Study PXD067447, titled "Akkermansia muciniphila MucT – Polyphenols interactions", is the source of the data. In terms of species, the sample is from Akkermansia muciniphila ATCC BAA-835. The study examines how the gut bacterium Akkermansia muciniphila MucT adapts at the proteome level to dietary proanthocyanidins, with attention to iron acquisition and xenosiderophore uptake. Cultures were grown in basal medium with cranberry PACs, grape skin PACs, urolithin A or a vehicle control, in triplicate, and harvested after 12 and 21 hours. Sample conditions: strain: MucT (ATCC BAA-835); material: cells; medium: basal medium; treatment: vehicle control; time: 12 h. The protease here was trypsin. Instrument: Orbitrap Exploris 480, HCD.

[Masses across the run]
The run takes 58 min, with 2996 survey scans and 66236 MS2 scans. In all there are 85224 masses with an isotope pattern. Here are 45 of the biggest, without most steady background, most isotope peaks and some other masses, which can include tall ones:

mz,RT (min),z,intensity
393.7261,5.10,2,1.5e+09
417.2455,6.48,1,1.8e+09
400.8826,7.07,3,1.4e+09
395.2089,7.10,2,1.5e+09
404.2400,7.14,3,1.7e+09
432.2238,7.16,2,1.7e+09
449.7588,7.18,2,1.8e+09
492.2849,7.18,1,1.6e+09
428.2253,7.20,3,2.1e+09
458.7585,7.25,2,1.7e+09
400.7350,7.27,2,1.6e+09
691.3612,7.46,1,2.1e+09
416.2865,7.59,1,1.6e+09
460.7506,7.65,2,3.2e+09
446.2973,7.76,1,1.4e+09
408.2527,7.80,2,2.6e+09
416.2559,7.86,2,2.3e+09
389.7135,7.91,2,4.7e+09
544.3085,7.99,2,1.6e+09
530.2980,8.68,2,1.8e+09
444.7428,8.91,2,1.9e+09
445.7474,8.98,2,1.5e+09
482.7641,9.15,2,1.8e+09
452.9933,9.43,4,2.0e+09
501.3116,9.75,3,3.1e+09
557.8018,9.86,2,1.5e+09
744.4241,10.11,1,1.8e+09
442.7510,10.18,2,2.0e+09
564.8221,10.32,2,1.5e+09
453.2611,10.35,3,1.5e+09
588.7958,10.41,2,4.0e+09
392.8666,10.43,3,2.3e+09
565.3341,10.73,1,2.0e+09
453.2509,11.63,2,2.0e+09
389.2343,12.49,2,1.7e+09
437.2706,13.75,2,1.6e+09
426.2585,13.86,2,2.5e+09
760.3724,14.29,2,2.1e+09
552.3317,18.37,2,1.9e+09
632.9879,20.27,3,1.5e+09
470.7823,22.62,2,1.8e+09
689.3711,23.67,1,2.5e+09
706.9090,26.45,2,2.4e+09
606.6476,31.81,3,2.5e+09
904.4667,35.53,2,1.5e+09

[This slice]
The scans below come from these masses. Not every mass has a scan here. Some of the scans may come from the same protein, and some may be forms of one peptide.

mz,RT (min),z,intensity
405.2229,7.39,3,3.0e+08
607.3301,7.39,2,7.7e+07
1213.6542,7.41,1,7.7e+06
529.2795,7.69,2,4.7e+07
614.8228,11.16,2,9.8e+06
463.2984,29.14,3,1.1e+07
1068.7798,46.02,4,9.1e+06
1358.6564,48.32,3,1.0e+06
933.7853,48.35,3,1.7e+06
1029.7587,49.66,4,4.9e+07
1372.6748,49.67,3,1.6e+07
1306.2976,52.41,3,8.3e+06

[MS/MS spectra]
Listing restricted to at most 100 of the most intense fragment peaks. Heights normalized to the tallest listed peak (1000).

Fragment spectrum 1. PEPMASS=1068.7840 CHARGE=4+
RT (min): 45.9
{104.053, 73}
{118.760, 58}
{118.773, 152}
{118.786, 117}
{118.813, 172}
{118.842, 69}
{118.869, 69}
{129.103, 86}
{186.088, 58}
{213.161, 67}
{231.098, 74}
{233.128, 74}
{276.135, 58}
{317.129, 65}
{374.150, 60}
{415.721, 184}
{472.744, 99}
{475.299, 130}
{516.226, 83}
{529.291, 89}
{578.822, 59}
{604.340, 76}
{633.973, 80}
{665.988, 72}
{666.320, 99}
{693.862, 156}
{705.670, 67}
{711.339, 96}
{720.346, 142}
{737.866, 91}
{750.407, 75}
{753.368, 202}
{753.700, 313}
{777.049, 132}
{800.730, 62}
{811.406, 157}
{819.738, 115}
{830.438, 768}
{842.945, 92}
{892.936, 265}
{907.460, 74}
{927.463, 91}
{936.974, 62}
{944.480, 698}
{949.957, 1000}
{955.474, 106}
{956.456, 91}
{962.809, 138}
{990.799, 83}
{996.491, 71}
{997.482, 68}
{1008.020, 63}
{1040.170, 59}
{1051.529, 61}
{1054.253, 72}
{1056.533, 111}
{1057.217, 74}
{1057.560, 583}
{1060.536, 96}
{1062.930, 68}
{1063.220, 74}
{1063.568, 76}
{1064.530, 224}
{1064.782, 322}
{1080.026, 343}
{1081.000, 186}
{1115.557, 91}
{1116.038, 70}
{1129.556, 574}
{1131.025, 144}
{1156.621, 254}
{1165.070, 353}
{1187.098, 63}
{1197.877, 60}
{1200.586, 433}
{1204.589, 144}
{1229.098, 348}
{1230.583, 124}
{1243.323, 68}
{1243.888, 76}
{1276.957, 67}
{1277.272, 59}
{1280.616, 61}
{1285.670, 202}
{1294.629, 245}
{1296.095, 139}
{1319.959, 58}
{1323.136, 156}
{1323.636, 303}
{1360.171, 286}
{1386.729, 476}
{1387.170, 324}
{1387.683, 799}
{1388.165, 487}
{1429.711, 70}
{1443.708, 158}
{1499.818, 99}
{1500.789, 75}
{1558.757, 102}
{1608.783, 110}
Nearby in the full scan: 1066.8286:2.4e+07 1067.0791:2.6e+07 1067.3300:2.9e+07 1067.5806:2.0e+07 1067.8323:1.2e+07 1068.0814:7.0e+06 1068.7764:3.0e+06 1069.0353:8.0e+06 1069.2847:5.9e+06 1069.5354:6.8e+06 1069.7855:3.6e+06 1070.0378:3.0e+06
What each peak is: Imm-M (104.053) | y1-H2O (129.103) | internal QG (186.088) | internal VI (213.161) | internal TE (231.098) | internal MGQ (317.129) | internal GMGQ (374.150) | y7++ (415.721) | y8++ (472.744) | y4 (475.299) | y9++ (529.291) | y10++ (578.822) | y5 (604.340) | b16+++ (665.988) | b16+++ isotope (666.320) | y12++ (693.862) | b17+++ (720.346) | b12++ (737.866) | y13++ (750.407) | b18+++ (753.368) | b18+++ isotope (753.700) | b19+++ (777.049) | b20+++ (800.730) | b13++ (811.406) | b21+++ (819.738) | y7 (830.438) | y15++ (842.945) | b14++ (892.936) | y8-NH3 (927.463) | y17++ (936.974) | y8 (944.480) | b15++ (949.957) | b8 (955.474) | b25+++ (962.809) | b26+++ (996.491) | y19++ (1008.020) | y9 (1057.560) | precursor-NH3++++ (1064.530) | precursor-NH3++++ isotope (1064.782) | b17++ (1080.026) | b18++ (1129.556) | y10 (1156.621) | b19++ (1165.070) | b20++ (1200.586) | b21++ (1229.098) | y11 (1285.670) | b22++ (1294.629) | b23++ (1323.136) | b23++ isotope (1323.636) | y12 (1386.729) | b24++ (1387.170) | b25++ (1443.708) | y13 (1499.818) | b27++ (1558.757)
Peptide matches:
#1 RQGELLEEYREAFYNPYVAAGMGQITEVINPEETRAK 0.99
Protein: Carboxyl transferase (Amuc_0201, B2UM96)

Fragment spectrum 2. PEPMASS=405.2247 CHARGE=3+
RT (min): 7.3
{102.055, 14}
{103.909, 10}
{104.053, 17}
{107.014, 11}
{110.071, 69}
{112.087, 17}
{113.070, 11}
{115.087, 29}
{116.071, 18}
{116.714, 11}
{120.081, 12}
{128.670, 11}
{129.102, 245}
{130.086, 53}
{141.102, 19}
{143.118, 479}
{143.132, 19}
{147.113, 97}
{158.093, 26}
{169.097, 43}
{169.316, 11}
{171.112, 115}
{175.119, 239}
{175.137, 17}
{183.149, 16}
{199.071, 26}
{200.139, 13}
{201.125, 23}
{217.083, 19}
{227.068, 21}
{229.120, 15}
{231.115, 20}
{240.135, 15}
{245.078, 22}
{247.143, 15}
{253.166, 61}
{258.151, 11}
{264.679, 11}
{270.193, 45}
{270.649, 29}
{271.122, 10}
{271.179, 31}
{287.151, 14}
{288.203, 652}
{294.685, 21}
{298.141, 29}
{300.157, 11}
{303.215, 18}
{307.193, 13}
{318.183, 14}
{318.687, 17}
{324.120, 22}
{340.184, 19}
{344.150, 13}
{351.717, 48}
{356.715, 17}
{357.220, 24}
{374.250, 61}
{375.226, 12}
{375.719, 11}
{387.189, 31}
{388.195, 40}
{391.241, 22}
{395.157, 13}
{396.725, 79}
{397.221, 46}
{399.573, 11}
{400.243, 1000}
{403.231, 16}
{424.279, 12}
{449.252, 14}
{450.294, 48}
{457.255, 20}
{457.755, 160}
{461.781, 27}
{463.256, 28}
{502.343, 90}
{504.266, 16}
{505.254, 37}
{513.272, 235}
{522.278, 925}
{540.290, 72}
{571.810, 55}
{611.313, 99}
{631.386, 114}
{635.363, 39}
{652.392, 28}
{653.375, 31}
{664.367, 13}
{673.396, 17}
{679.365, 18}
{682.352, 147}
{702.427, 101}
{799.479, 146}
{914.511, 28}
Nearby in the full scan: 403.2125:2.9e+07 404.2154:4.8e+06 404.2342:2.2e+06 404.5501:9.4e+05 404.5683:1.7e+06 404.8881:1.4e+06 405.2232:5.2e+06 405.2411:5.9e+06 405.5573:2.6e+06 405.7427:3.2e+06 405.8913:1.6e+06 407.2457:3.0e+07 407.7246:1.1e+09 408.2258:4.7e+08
What each peak is: Imm-E (102.055) | Imm-R-NH3 (112.087) | internal PA-CO (141.102) | a2 (143.118) | y1-NH3 (158.093) | internal PA (169.097) | b2 (171.112) | y1 (175.119) | internal KA (200.139) | internal VE-CO (201.125) | internal ED-CO (217.083) | internal ED-H2O (227.068) | internal VE (229.120) | internal ED (245.078) | internal PAE (298.141) | b3 (300.157) | y2 (303.215) | y5-H2O++ (307.193) | y6++ (351.717) | y3-NH3 (357.220) | y3 (374.250) | y7-H2O++ (391.241) | y7++ (400.243) | y8++ (457.755) | y4 (502.343) | y9-H2O++ (513.272) | y9++ (522.278) | y10++ (571.810) | y5 (631.386) | y6 (702.427) | y7 (799.479) | y8 (914.511)
Peptide matches:
#1 AVEDPAEKAKR 0.99
Protein: Carboxyl transferase (Amuc_0201, B2UM96)

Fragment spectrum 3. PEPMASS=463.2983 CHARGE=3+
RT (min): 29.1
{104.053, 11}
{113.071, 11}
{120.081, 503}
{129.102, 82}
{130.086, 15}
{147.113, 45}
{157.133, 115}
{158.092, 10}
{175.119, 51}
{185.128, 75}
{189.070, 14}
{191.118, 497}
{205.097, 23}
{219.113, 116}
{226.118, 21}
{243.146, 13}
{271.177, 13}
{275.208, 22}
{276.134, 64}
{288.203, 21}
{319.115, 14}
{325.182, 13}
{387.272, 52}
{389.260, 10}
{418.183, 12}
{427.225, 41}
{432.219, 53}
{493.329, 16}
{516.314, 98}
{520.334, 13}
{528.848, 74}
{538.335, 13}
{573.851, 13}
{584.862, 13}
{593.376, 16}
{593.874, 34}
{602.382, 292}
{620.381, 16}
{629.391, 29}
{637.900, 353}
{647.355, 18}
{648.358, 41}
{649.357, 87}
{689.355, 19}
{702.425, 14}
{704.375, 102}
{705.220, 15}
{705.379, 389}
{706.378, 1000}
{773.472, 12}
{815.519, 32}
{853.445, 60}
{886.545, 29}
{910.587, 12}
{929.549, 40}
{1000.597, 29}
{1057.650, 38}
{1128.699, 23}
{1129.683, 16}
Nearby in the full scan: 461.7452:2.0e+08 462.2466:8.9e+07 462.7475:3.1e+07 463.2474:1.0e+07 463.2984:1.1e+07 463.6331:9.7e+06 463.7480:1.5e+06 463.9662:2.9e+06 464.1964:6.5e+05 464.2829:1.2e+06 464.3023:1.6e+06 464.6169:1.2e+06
What each peak is: Imm-F (120.081) | y1-H2O (129.102) | y1-NH3 (130.086) | y1 (147.113) | a2 (157.133) | b2 (185.128) | y2 (275.208) | y8++ (493.329) | b5 (516.314) | y9-NH3++ (520.334) | y9++ (528.848) | y10-H2O++ (593.376) | y10-NH3++ (593.874) | y10++ (602.382) | y11-NH3++ (629.391) | y11++ (637.900) | b7 (773.472) | b8 (886.545)
Peptide matches:
#1 IAFALRTLLNKK 0.99
Protein: Carboxyl transferase (Amuc_0201, B2UM96)
Apparently also in the isolation window: AFGMEVLR, charge 2, m/z 461.75; its peaks: y1 (175.119) | b2 (219.113) | b3 (276.134) | y2 (288.203) | y3 (387.272) | y5 (647.355) | y6 (704.375)

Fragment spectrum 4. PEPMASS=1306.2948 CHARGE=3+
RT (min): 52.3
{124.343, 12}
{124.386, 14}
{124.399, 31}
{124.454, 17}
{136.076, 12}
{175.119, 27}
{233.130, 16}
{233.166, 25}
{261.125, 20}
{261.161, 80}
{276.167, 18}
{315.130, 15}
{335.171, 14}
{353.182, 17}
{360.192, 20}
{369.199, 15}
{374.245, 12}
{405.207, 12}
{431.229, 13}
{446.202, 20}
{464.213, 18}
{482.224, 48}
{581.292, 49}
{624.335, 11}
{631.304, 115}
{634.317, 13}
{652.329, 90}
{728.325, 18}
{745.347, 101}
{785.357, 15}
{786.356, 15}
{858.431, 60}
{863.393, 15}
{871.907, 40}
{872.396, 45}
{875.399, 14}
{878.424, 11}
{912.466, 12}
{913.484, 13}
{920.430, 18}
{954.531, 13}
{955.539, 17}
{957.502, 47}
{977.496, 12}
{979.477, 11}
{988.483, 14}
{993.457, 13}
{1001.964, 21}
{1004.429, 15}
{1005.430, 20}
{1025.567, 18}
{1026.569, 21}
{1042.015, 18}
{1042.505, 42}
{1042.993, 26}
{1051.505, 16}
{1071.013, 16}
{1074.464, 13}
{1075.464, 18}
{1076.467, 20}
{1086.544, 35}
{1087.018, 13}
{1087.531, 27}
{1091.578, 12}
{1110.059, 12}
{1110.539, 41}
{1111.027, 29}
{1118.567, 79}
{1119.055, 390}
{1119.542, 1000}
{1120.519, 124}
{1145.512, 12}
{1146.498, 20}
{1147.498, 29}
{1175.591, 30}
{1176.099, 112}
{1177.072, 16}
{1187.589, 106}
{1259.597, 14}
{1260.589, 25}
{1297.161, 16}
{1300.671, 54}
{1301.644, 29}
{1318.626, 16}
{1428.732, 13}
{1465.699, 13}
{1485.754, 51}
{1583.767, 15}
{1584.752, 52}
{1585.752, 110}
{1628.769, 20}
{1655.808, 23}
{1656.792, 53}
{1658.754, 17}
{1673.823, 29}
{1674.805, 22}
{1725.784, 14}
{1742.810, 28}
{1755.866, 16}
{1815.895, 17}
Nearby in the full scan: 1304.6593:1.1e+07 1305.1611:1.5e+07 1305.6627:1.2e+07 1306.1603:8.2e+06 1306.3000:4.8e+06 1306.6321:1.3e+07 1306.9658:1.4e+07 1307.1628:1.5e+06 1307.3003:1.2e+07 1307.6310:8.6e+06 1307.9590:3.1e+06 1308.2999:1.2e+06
What each peak is: Imm-Y (136.076) | y1 (175.119) | y2 (276.167) | b3 (315.130) | internal PYV (360.192) | y3 (405.207) | internal PYVA (431.229) | y5 (631.304) | b6-H2O (652.329) | y6-NH3 (728.325) | y6 (745.347) | y7 (858.431) | b14-NH3++ (863.393) | b14++ (871.907) | b15++ (920.430) | y8 (957.502) | b16-NH3++ (993.457) | b16++ (1001.964) | b17-NH3++ (1042.993) | b17++ (1051.505) | y9 (1086.544) | b18++ (1087.018) | y10 (1187.589) | y11 (1300.671) | b11 (1318.626) | y12 (1428.732) | b12 (1465.699) | y13 (1485.754) | b13 (1628.769) | y15-H2O (1655.808) | y15-NH3 (1656.792) | y15 (1673.823) | b14-NH3 (1725.784) | b14 (1742.810) | y17 (1815.895)
Peptide matches:
#1 QGELLEEYREAFYNPYVAAGMGQITEVINPEETR 0.99
Protein: Carboxyl transferase (Amuc_0201, B2UM96)

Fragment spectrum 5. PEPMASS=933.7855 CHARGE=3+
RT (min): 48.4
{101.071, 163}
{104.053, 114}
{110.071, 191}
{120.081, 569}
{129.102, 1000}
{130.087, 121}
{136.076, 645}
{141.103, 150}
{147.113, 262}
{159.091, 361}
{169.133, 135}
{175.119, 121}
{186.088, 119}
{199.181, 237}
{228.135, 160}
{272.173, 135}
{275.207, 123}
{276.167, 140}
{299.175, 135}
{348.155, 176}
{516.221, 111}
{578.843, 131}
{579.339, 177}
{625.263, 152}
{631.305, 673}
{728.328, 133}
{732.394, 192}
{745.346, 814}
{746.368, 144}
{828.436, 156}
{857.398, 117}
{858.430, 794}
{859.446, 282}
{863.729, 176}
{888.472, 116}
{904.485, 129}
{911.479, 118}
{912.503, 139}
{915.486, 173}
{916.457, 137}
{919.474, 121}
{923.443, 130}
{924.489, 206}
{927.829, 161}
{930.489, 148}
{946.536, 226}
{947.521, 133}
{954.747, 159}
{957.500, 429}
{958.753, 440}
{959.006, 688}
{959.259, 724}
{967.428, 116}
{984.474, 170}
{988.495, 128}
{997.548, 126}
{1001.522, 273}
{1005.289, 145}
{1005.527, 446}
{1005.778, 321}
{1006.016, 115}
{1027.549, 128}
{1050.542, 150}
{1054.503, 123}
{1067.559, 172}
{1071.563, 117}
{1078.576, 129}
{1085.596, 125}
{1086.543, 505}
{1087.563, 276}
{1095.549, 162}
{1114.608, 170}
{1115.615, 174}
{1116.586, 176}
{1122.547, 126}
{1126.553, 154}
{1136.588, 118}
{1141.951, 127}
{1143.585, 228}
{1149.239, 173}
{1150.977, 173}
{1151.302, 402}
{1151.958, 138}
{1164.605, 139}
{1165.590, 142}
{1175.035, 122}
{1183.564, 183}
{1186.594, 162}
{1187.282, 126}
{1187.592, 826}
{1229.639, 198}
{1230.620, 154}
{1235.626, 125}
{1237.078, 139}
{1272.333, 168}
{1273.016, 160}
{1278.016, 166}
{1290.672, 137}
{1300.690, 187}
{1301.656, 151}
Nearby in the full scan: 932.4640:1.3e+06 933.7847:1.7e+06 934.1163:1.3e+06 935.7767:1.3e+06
Relative to scan 4, this peptide measures about 1117.53 Da lighter. Shared peaks include that scan's y2, y5, y6, y7, y8, y9, y10 and y11.
What each peak is: Imm-Q (101.071) | Imm-M (104.053) | Imm-F (120.081) | Imm-Y (136.076) | y1 (175.119) | y2 (276.167) | b3 (348.155) | b5 (625.263) | y5 (631.305) | y6-NH3 (728.328) | y6 (745.346) | y7 (858.430) | y8 (957.500) | b8-NH3 (967.428) | y9 (1086.543) | y10 (1187.592) | y11 (1300.690)
Peptide matches:
#1 EAFYNPYVAAGMGQITEVINPEETR 0.99
Protein: Carboxyl transferase (Amuc_0201, B2UM96)

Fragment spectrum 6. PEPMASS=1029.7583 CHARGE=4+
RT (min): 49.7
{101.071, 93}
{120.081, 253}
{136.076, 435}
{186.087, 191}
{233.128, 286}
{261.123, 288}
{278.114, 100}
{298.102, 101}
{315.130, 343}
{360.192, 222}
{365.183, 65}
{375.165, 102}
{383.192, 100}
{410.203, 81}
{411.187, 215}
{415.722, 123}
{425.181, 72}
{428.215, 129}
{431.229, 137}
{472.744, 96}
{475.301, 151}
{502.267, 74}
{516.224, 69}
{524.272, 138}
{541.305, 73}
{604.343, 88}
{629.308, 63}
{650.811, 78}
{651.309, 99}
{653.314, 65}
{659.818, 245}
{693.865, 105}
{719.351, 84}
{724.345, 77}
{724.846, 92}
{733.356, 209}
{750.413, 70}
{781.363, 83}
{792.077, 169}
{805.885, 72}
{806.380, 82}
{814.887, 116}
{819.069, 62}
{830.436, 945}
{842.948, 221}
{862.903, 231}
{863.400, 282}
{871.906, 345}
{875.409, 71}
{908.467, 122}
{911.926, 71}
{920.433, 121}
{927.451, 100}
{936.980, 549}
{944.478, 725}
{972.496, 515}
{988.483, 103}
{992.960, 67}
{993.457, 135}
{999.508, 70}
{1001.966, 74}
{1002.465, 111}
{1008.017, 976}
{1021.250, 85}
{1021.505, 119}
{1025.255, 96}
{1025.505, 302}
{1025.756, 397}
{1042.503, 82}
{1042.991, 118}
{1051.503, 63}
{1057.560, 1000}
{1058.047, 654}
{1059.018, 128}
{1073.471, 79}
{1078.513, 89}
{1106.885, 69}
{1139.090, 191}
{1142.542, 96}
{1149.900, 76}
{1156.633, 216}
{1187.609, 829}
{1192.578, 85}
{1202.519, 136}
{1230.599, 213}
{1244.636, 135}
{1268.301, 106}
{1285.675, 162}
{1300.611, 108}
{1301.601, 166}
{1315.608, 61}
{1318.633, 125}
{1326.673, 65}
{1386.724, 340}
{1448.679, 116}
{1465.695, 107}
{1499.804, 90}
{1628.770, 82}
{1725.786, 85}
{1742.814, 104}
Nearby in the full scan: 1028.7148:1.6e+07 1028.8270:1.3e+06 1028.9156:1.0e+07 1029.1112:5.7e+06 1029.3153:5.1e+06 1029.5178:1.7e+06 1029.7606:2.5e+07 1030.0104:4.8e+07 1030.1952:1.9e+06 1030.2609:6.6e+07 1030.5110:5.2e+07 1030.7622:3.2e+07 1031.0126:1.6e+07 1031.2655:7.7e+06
Against scan 1, this peptide measures about 156.10 Da lighter. Shared peaks include that scan's y11, y12, y12++, y13, y13++, y15++, y17++ and y19++. Moved by the same mass, divided by the ion's charge: scan 1's b12++ to 659.818 (b11++ here), b13++ to 733.356 (b12++ here), b14++ to 814.887 (b13++ here), b15++ to 871.906 (b14++ here), b17++ to 1001.966 (b16++ here).
What each peak is: a1 (101.071) | Imm-F (120.081) | Imm-Y (136.076) | b2 (186.087) | internal PY-CO (233.128) | internal PY (261.123) | internal YN (278.114) | b3-NH3 (298.102) | b3 (315.130) | internal PYV (360.192) | internal YNP (375.165) | b4-H2O (410.203) | b4-NH3 (411.187) | y7++ (415.722) | internal FYN (425.181) | b4 (428.215) | internal PYVA (431.229) | y8++ (472.744) | y4 (475.301) | internal PYVAA (502.267) | b5-NH3 (524.272) | b5 (541.305) | y5 (604.343) | b11-H2O++ (650.811) | b11-NH3++ (651.309) | b6-NH3 (653.314) | b11++ (659.818) | y12++ (693.865) | b12-H2O++ (724.345) | b12-NH3++ (724.846) | b12++ (733.356) | y13++ (750.413) | y22+++ (792.077) | b13-H2O++ (805.885) | b13-NH3++ (806.380) | b13++ (814.887) | y7 (830.436) | y15++ (842.948) | b14-H2O++ (862.903) | b14-NH3++ (863.400) | b14++ (871.906) | y16++ (908.467) | b15-NH3++ (911.926) | b15++ (920.433) | y8-NH3 (927.451) | y17++ (936.980) | y8 (944.478) | y18++ (972.496) | b16-H2O++ (992.960) | b16-NH3++ (993.457) | y19-NH3++ (999.508) | b16++ (1001.966) | b16++ isotope (1002.465) | y19++ (1008.017) | precursor-H2O++++ (1025.255) | precursor-NH3++++ (1025.505) | precursor-NH3++++ isotope (1025.756) | b17-H2O++ (1042.503) | b17-NH3++ (1042.991) | b17++ (1051.503) | y9 (1057.560) | b18-NH3++ (1078.513) | y21++ (1139.090) | b20-NH3++ (1142.542) | y10 (1156.633) | y22++ (1187.609) | y31+++ (1192.578) | y23++ (1244.636) | y11 (1285.675) | b11-H2O (1300.611) | b11-NH3 (1301.601) | b11 (1318.633) | y12 (1386.724) | b12-NH3 (1448.679) | b12 (1465.695) | y13 (1499.804) | b13 (1628.770) | b14-NH3 (1725.786) | b14 (1742.814)
Peptide matches:
#1 QGELLEEYREAFYNPYVAAGMGQITEVINPEETRAK 0.99
Protein: Carboxyl transferase (Amuc_0201, B2UM96)

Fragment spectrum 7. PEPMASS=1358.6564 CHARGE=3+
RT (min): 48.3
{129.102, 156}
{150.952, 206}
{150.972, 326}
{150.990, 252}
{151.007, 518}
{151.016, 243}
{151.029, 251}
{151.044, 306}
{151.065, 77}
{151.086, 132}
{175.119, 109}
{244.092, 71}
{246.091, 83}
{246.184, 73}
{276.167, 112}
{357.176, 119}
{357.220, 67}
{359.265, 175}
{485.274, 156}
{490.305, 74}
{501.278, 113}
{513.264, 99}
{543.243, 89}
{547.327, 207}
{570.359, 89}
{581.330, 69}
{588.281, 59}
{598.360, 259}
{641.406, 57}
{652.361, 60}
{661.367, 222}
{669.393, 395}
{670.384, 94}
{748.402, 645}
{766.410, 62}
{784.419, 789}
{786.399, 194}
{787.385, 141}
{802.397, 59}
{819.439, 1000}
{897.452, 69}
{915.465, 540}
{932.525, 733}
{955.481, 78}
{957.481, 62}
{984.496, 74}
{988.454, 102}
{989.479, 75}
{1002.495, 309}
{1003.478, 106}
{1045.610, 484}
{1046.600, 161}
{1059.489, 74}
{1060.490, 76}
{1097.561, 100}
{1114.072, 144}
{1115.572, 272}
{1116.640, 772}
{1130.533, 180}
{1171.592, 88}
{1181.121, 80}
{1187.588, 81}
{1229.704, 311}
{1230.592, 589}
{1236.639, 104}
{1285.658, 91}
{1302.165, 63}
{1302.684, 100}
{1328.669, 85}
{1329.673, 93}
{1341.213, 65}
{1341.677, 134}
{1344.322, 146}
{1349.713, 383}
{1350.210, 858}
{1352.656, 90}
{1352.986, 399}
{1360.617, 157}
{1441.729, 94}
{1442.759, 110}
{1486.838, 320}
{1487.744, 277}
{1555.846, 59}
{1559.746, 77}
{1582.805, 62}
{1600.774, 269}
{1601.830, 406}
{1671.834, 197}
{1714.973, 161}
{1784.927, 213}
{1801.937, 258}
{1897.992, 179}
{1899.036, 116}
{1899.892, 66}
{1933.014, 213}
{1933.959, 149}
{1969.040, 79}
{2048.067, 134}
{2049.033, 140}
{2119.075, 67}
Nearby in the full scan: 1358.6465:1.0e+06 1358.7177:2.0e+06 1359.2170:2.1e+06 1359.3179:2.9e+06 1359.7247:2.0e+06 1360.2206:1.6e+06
What each peak is: none
Peptide matches: no confident match

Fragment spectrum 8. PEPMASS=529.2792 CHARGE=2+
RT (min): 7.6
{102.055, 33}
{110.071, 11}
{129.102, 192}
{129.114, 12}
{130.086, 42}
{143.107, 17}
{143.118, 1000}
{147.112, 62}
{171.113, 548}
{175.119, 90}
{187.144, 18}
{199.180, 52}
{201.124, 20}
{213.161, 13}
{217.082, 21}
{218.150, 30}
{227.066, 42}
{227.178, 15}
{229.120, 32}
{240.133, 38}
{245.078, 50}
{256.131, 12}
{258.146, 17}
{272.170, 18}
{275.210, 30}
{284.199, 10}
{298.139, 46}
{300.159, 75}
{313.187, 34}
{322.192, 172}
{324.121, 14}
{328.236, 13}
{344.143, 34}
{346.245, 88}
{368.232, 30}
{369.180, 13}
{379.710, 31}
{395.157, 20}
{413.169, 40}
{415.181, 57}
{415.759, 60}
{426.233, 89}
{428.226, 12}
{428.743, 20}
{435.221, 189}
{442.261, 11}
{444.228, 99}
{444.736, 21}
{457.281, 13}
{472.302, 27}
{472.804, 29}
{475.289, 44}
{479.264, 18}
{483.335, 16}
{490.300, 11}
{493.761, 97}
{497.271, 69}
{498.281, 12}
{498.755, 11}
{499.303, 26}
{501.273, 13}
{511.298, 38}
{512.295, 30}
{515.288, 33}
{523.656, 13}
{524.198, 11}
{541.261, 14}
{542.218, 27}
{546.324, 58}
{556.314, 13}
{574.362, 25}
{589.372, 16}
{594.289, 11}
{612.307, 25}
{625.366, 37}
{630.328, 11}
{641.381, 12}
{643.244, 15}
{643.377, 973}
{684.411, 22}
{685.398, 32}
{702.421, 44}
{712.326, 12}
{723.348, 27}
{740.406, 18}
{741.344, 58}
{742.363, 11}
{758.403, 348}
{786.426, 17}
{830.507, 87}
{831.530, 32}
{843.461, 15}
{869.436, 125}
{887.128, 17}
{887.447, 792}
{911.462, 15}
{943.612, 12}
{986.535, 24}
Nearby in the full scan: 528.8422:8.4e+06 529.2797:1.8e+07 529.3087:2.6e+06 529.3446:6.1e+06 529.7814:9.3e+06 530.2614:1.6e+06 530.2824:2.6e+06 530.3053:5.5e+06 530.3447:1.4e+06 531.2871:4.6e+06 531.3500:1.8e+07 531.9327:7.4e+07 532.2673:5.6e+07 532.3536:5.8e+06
Against scan 2, this peptide measures about 156.11 Da lighter. Recurring here: scan 2's b2 and b3. Shifted by that mass: scan 2's y2 to 147.112 (y1 here), y4 to 346.245 (y3 here), y5 to 475.289 (y4 here), y6 to 546.324 (y5 here), y7 to 643.377 (y6 here).
What each peak is: Imm-E (102.055) | y1-H2O (129.102) | y1-NH3 (130.086) | a2 (143.118) | y1 (147.112) | b2 (171.113) | y2-NH3 (201.124) | internal ED-CO (217.082) | y2 (218.150) | internal ED-H2O (227.066) | internal VE (229.120) | internal EK-H2O (240.133) | internal ED (245.078) | internal EK (258.146) | internal PAE (298.139) | b3 (300.159) | y6-H2O++ (313.187) | y6++ (322.192) | y3-H2O (328.236) | internal VED (344.143) | y3 (346.245) | y7++ (379.710) | internal EDPA (413.169) | b4 (415.181) | internal PAEK (426.233) | y8-H2O++ (435.221) | y8++ (444.228) | y4-H2O (457.281) | y4 (475.289) | y9++ (493.761) | internal PAEKA (497.271) | y5 (546.324) | y6-H2O (625.366) | y6 (643.377) | y7 (758.403) | y8-H2O (869.436) | y8 (887.447)
Peptide matches:
#1 AVEDPAEKAK 0.99
Protein: Carboxyl transferase (Amuc_0201, B2UM96)

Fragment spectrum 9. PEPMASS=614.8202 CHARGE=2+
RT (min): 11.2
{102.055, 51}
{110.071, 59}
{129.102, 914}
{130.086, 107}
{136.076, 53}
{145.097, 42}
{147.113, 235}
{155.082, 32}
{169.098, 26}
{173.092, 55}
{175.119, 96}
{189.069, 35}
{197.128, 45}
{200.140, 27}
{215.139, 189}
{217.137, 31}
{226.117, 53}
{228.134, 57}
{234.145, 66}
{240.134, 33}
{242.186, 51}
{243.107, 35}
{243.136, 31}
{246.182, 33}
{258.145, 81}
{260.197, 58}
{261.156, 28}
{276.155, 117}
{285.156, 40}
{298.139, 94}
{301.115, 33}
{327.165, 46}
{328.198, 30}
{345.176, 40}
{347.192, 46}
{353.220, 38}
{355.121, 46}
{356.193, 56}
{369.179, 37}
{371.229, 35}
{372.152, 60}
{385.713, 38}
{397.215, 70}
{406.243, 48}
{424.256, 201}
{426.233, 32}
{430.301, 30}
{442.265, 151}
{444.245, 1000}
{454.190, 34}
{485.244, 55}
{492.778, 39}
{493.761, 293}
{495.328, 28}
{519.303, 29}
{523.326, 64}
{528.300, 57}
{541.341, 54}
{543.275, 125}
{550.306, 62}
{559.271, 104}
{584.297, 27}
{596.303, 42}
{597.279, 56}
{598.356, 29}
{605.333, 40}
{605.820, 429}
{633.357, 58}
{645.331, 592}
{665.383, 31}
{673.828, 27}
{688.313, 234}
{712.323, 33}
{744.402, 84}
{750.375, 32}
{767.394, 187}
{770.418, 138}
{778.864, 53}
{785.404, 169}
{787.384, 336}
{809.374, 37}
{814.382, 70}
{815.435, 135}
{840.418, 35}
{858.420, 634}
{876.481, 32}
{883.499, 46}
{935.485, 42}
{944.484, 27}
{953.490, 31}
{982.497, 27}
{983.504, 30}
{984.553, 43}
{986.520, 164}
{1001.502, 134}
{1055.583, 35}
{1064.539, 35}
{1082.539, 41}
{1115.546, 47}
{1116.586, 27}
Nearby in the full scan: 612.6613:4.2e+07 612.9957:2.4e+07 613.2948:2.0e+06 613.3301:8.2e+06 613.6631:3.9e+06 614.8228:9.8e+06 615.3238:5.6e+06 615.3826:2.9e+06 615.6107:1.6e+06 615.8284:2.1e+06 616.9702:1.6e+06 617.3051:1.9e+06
What each peak is: a1 (102.055) | y1-H2O (129.102) | y1-NH3 (130.086) | y1 (147.113) | internal PA (169.098) | internal KA (200.140) | a2 (215.139) | internal LK (242.186) | b2 (243.136) | y2-H2O (258.145) | y2 (276.155) | internal PAE (298.139) | y3 (347.192) | b3-H2O (353.220) | b3 (371.229) | b4-H2O (424.256) | y4-H2O (426.233) | b4 (442.265) | y4 (444.245) | y9-NH3++ (485.244) | y9++ (493.761) | b5-H2O (523.326) | y10++ (550.306) | y5 (559.271) | precursor-H2O++ (605.820) | y6 (688.313) | b7-H2O (767.394) | b7 (785.404) | y7 (787.384) | y8-H2O (840.418) | y8 (858.420) | b9-H2O (935.485) | b9 (953.490) | y9 (986.520) | b10 (1082.539)
Peptide matches:
#1 ELKAVEDPAEK 0.90
Protein: Carboxyl transferase (Amuc_0201, B2UM96)

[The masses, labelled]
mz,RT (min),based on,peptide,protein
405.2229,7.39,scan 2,AVEDPAEKAKR,Carboxyl transferase (B2UM96)
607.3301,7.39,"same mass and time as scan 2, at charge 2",AVEDPAEKAKR,Carboxyl transferase (B2UM96)
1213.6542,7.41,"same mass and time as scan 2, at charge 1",AVEDPAEKAKR,Carboxyl transferase (B2UM96)
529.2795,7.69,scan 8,AVEDPAEKAK,Carboxyl transferase (B2UM96)
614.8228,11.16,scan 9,ELKAVEDPAEK,Carboxyl transferase (B2UM96)
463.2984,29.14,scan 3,IAFALRTLLNKK,Carboxyl transferase (B2UM96)
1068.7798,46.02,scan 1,RQGELLEEYREAFYNPYVAAGMGQITEVINPEETRAK,Carboxyl transferase (B2UM96)
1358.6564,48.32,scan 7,not assigned,-
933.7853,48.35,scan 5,EAFYNPYVAAGMGQITEVINPEETR,Carboxyl transferase (B2UM96)
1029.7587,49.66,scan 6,QGELLEEYREAFYNPYVAAGMGQITEVINPEETRAK,Carboxyl transferase (B2UM96)
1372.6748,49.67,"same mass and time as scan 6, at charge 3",QGELLEEYREAFYNPYVAAGMGQITEVINPEETRAK,Carboxyl transferase (B2UM96)
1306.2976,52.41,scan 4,QGELLEEYREAFYNPYVAAGMGQITEVINPEETR,Carboxyl transferase (B2UM96)

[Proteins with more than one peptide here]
- Scans 1, 2, 3, 4, 5, 6, 8 and 9: 8 peptides of Carboxyl transferase (Amuc_0201, B2UM96). These scans cover residues 447-508 of its 521 residues.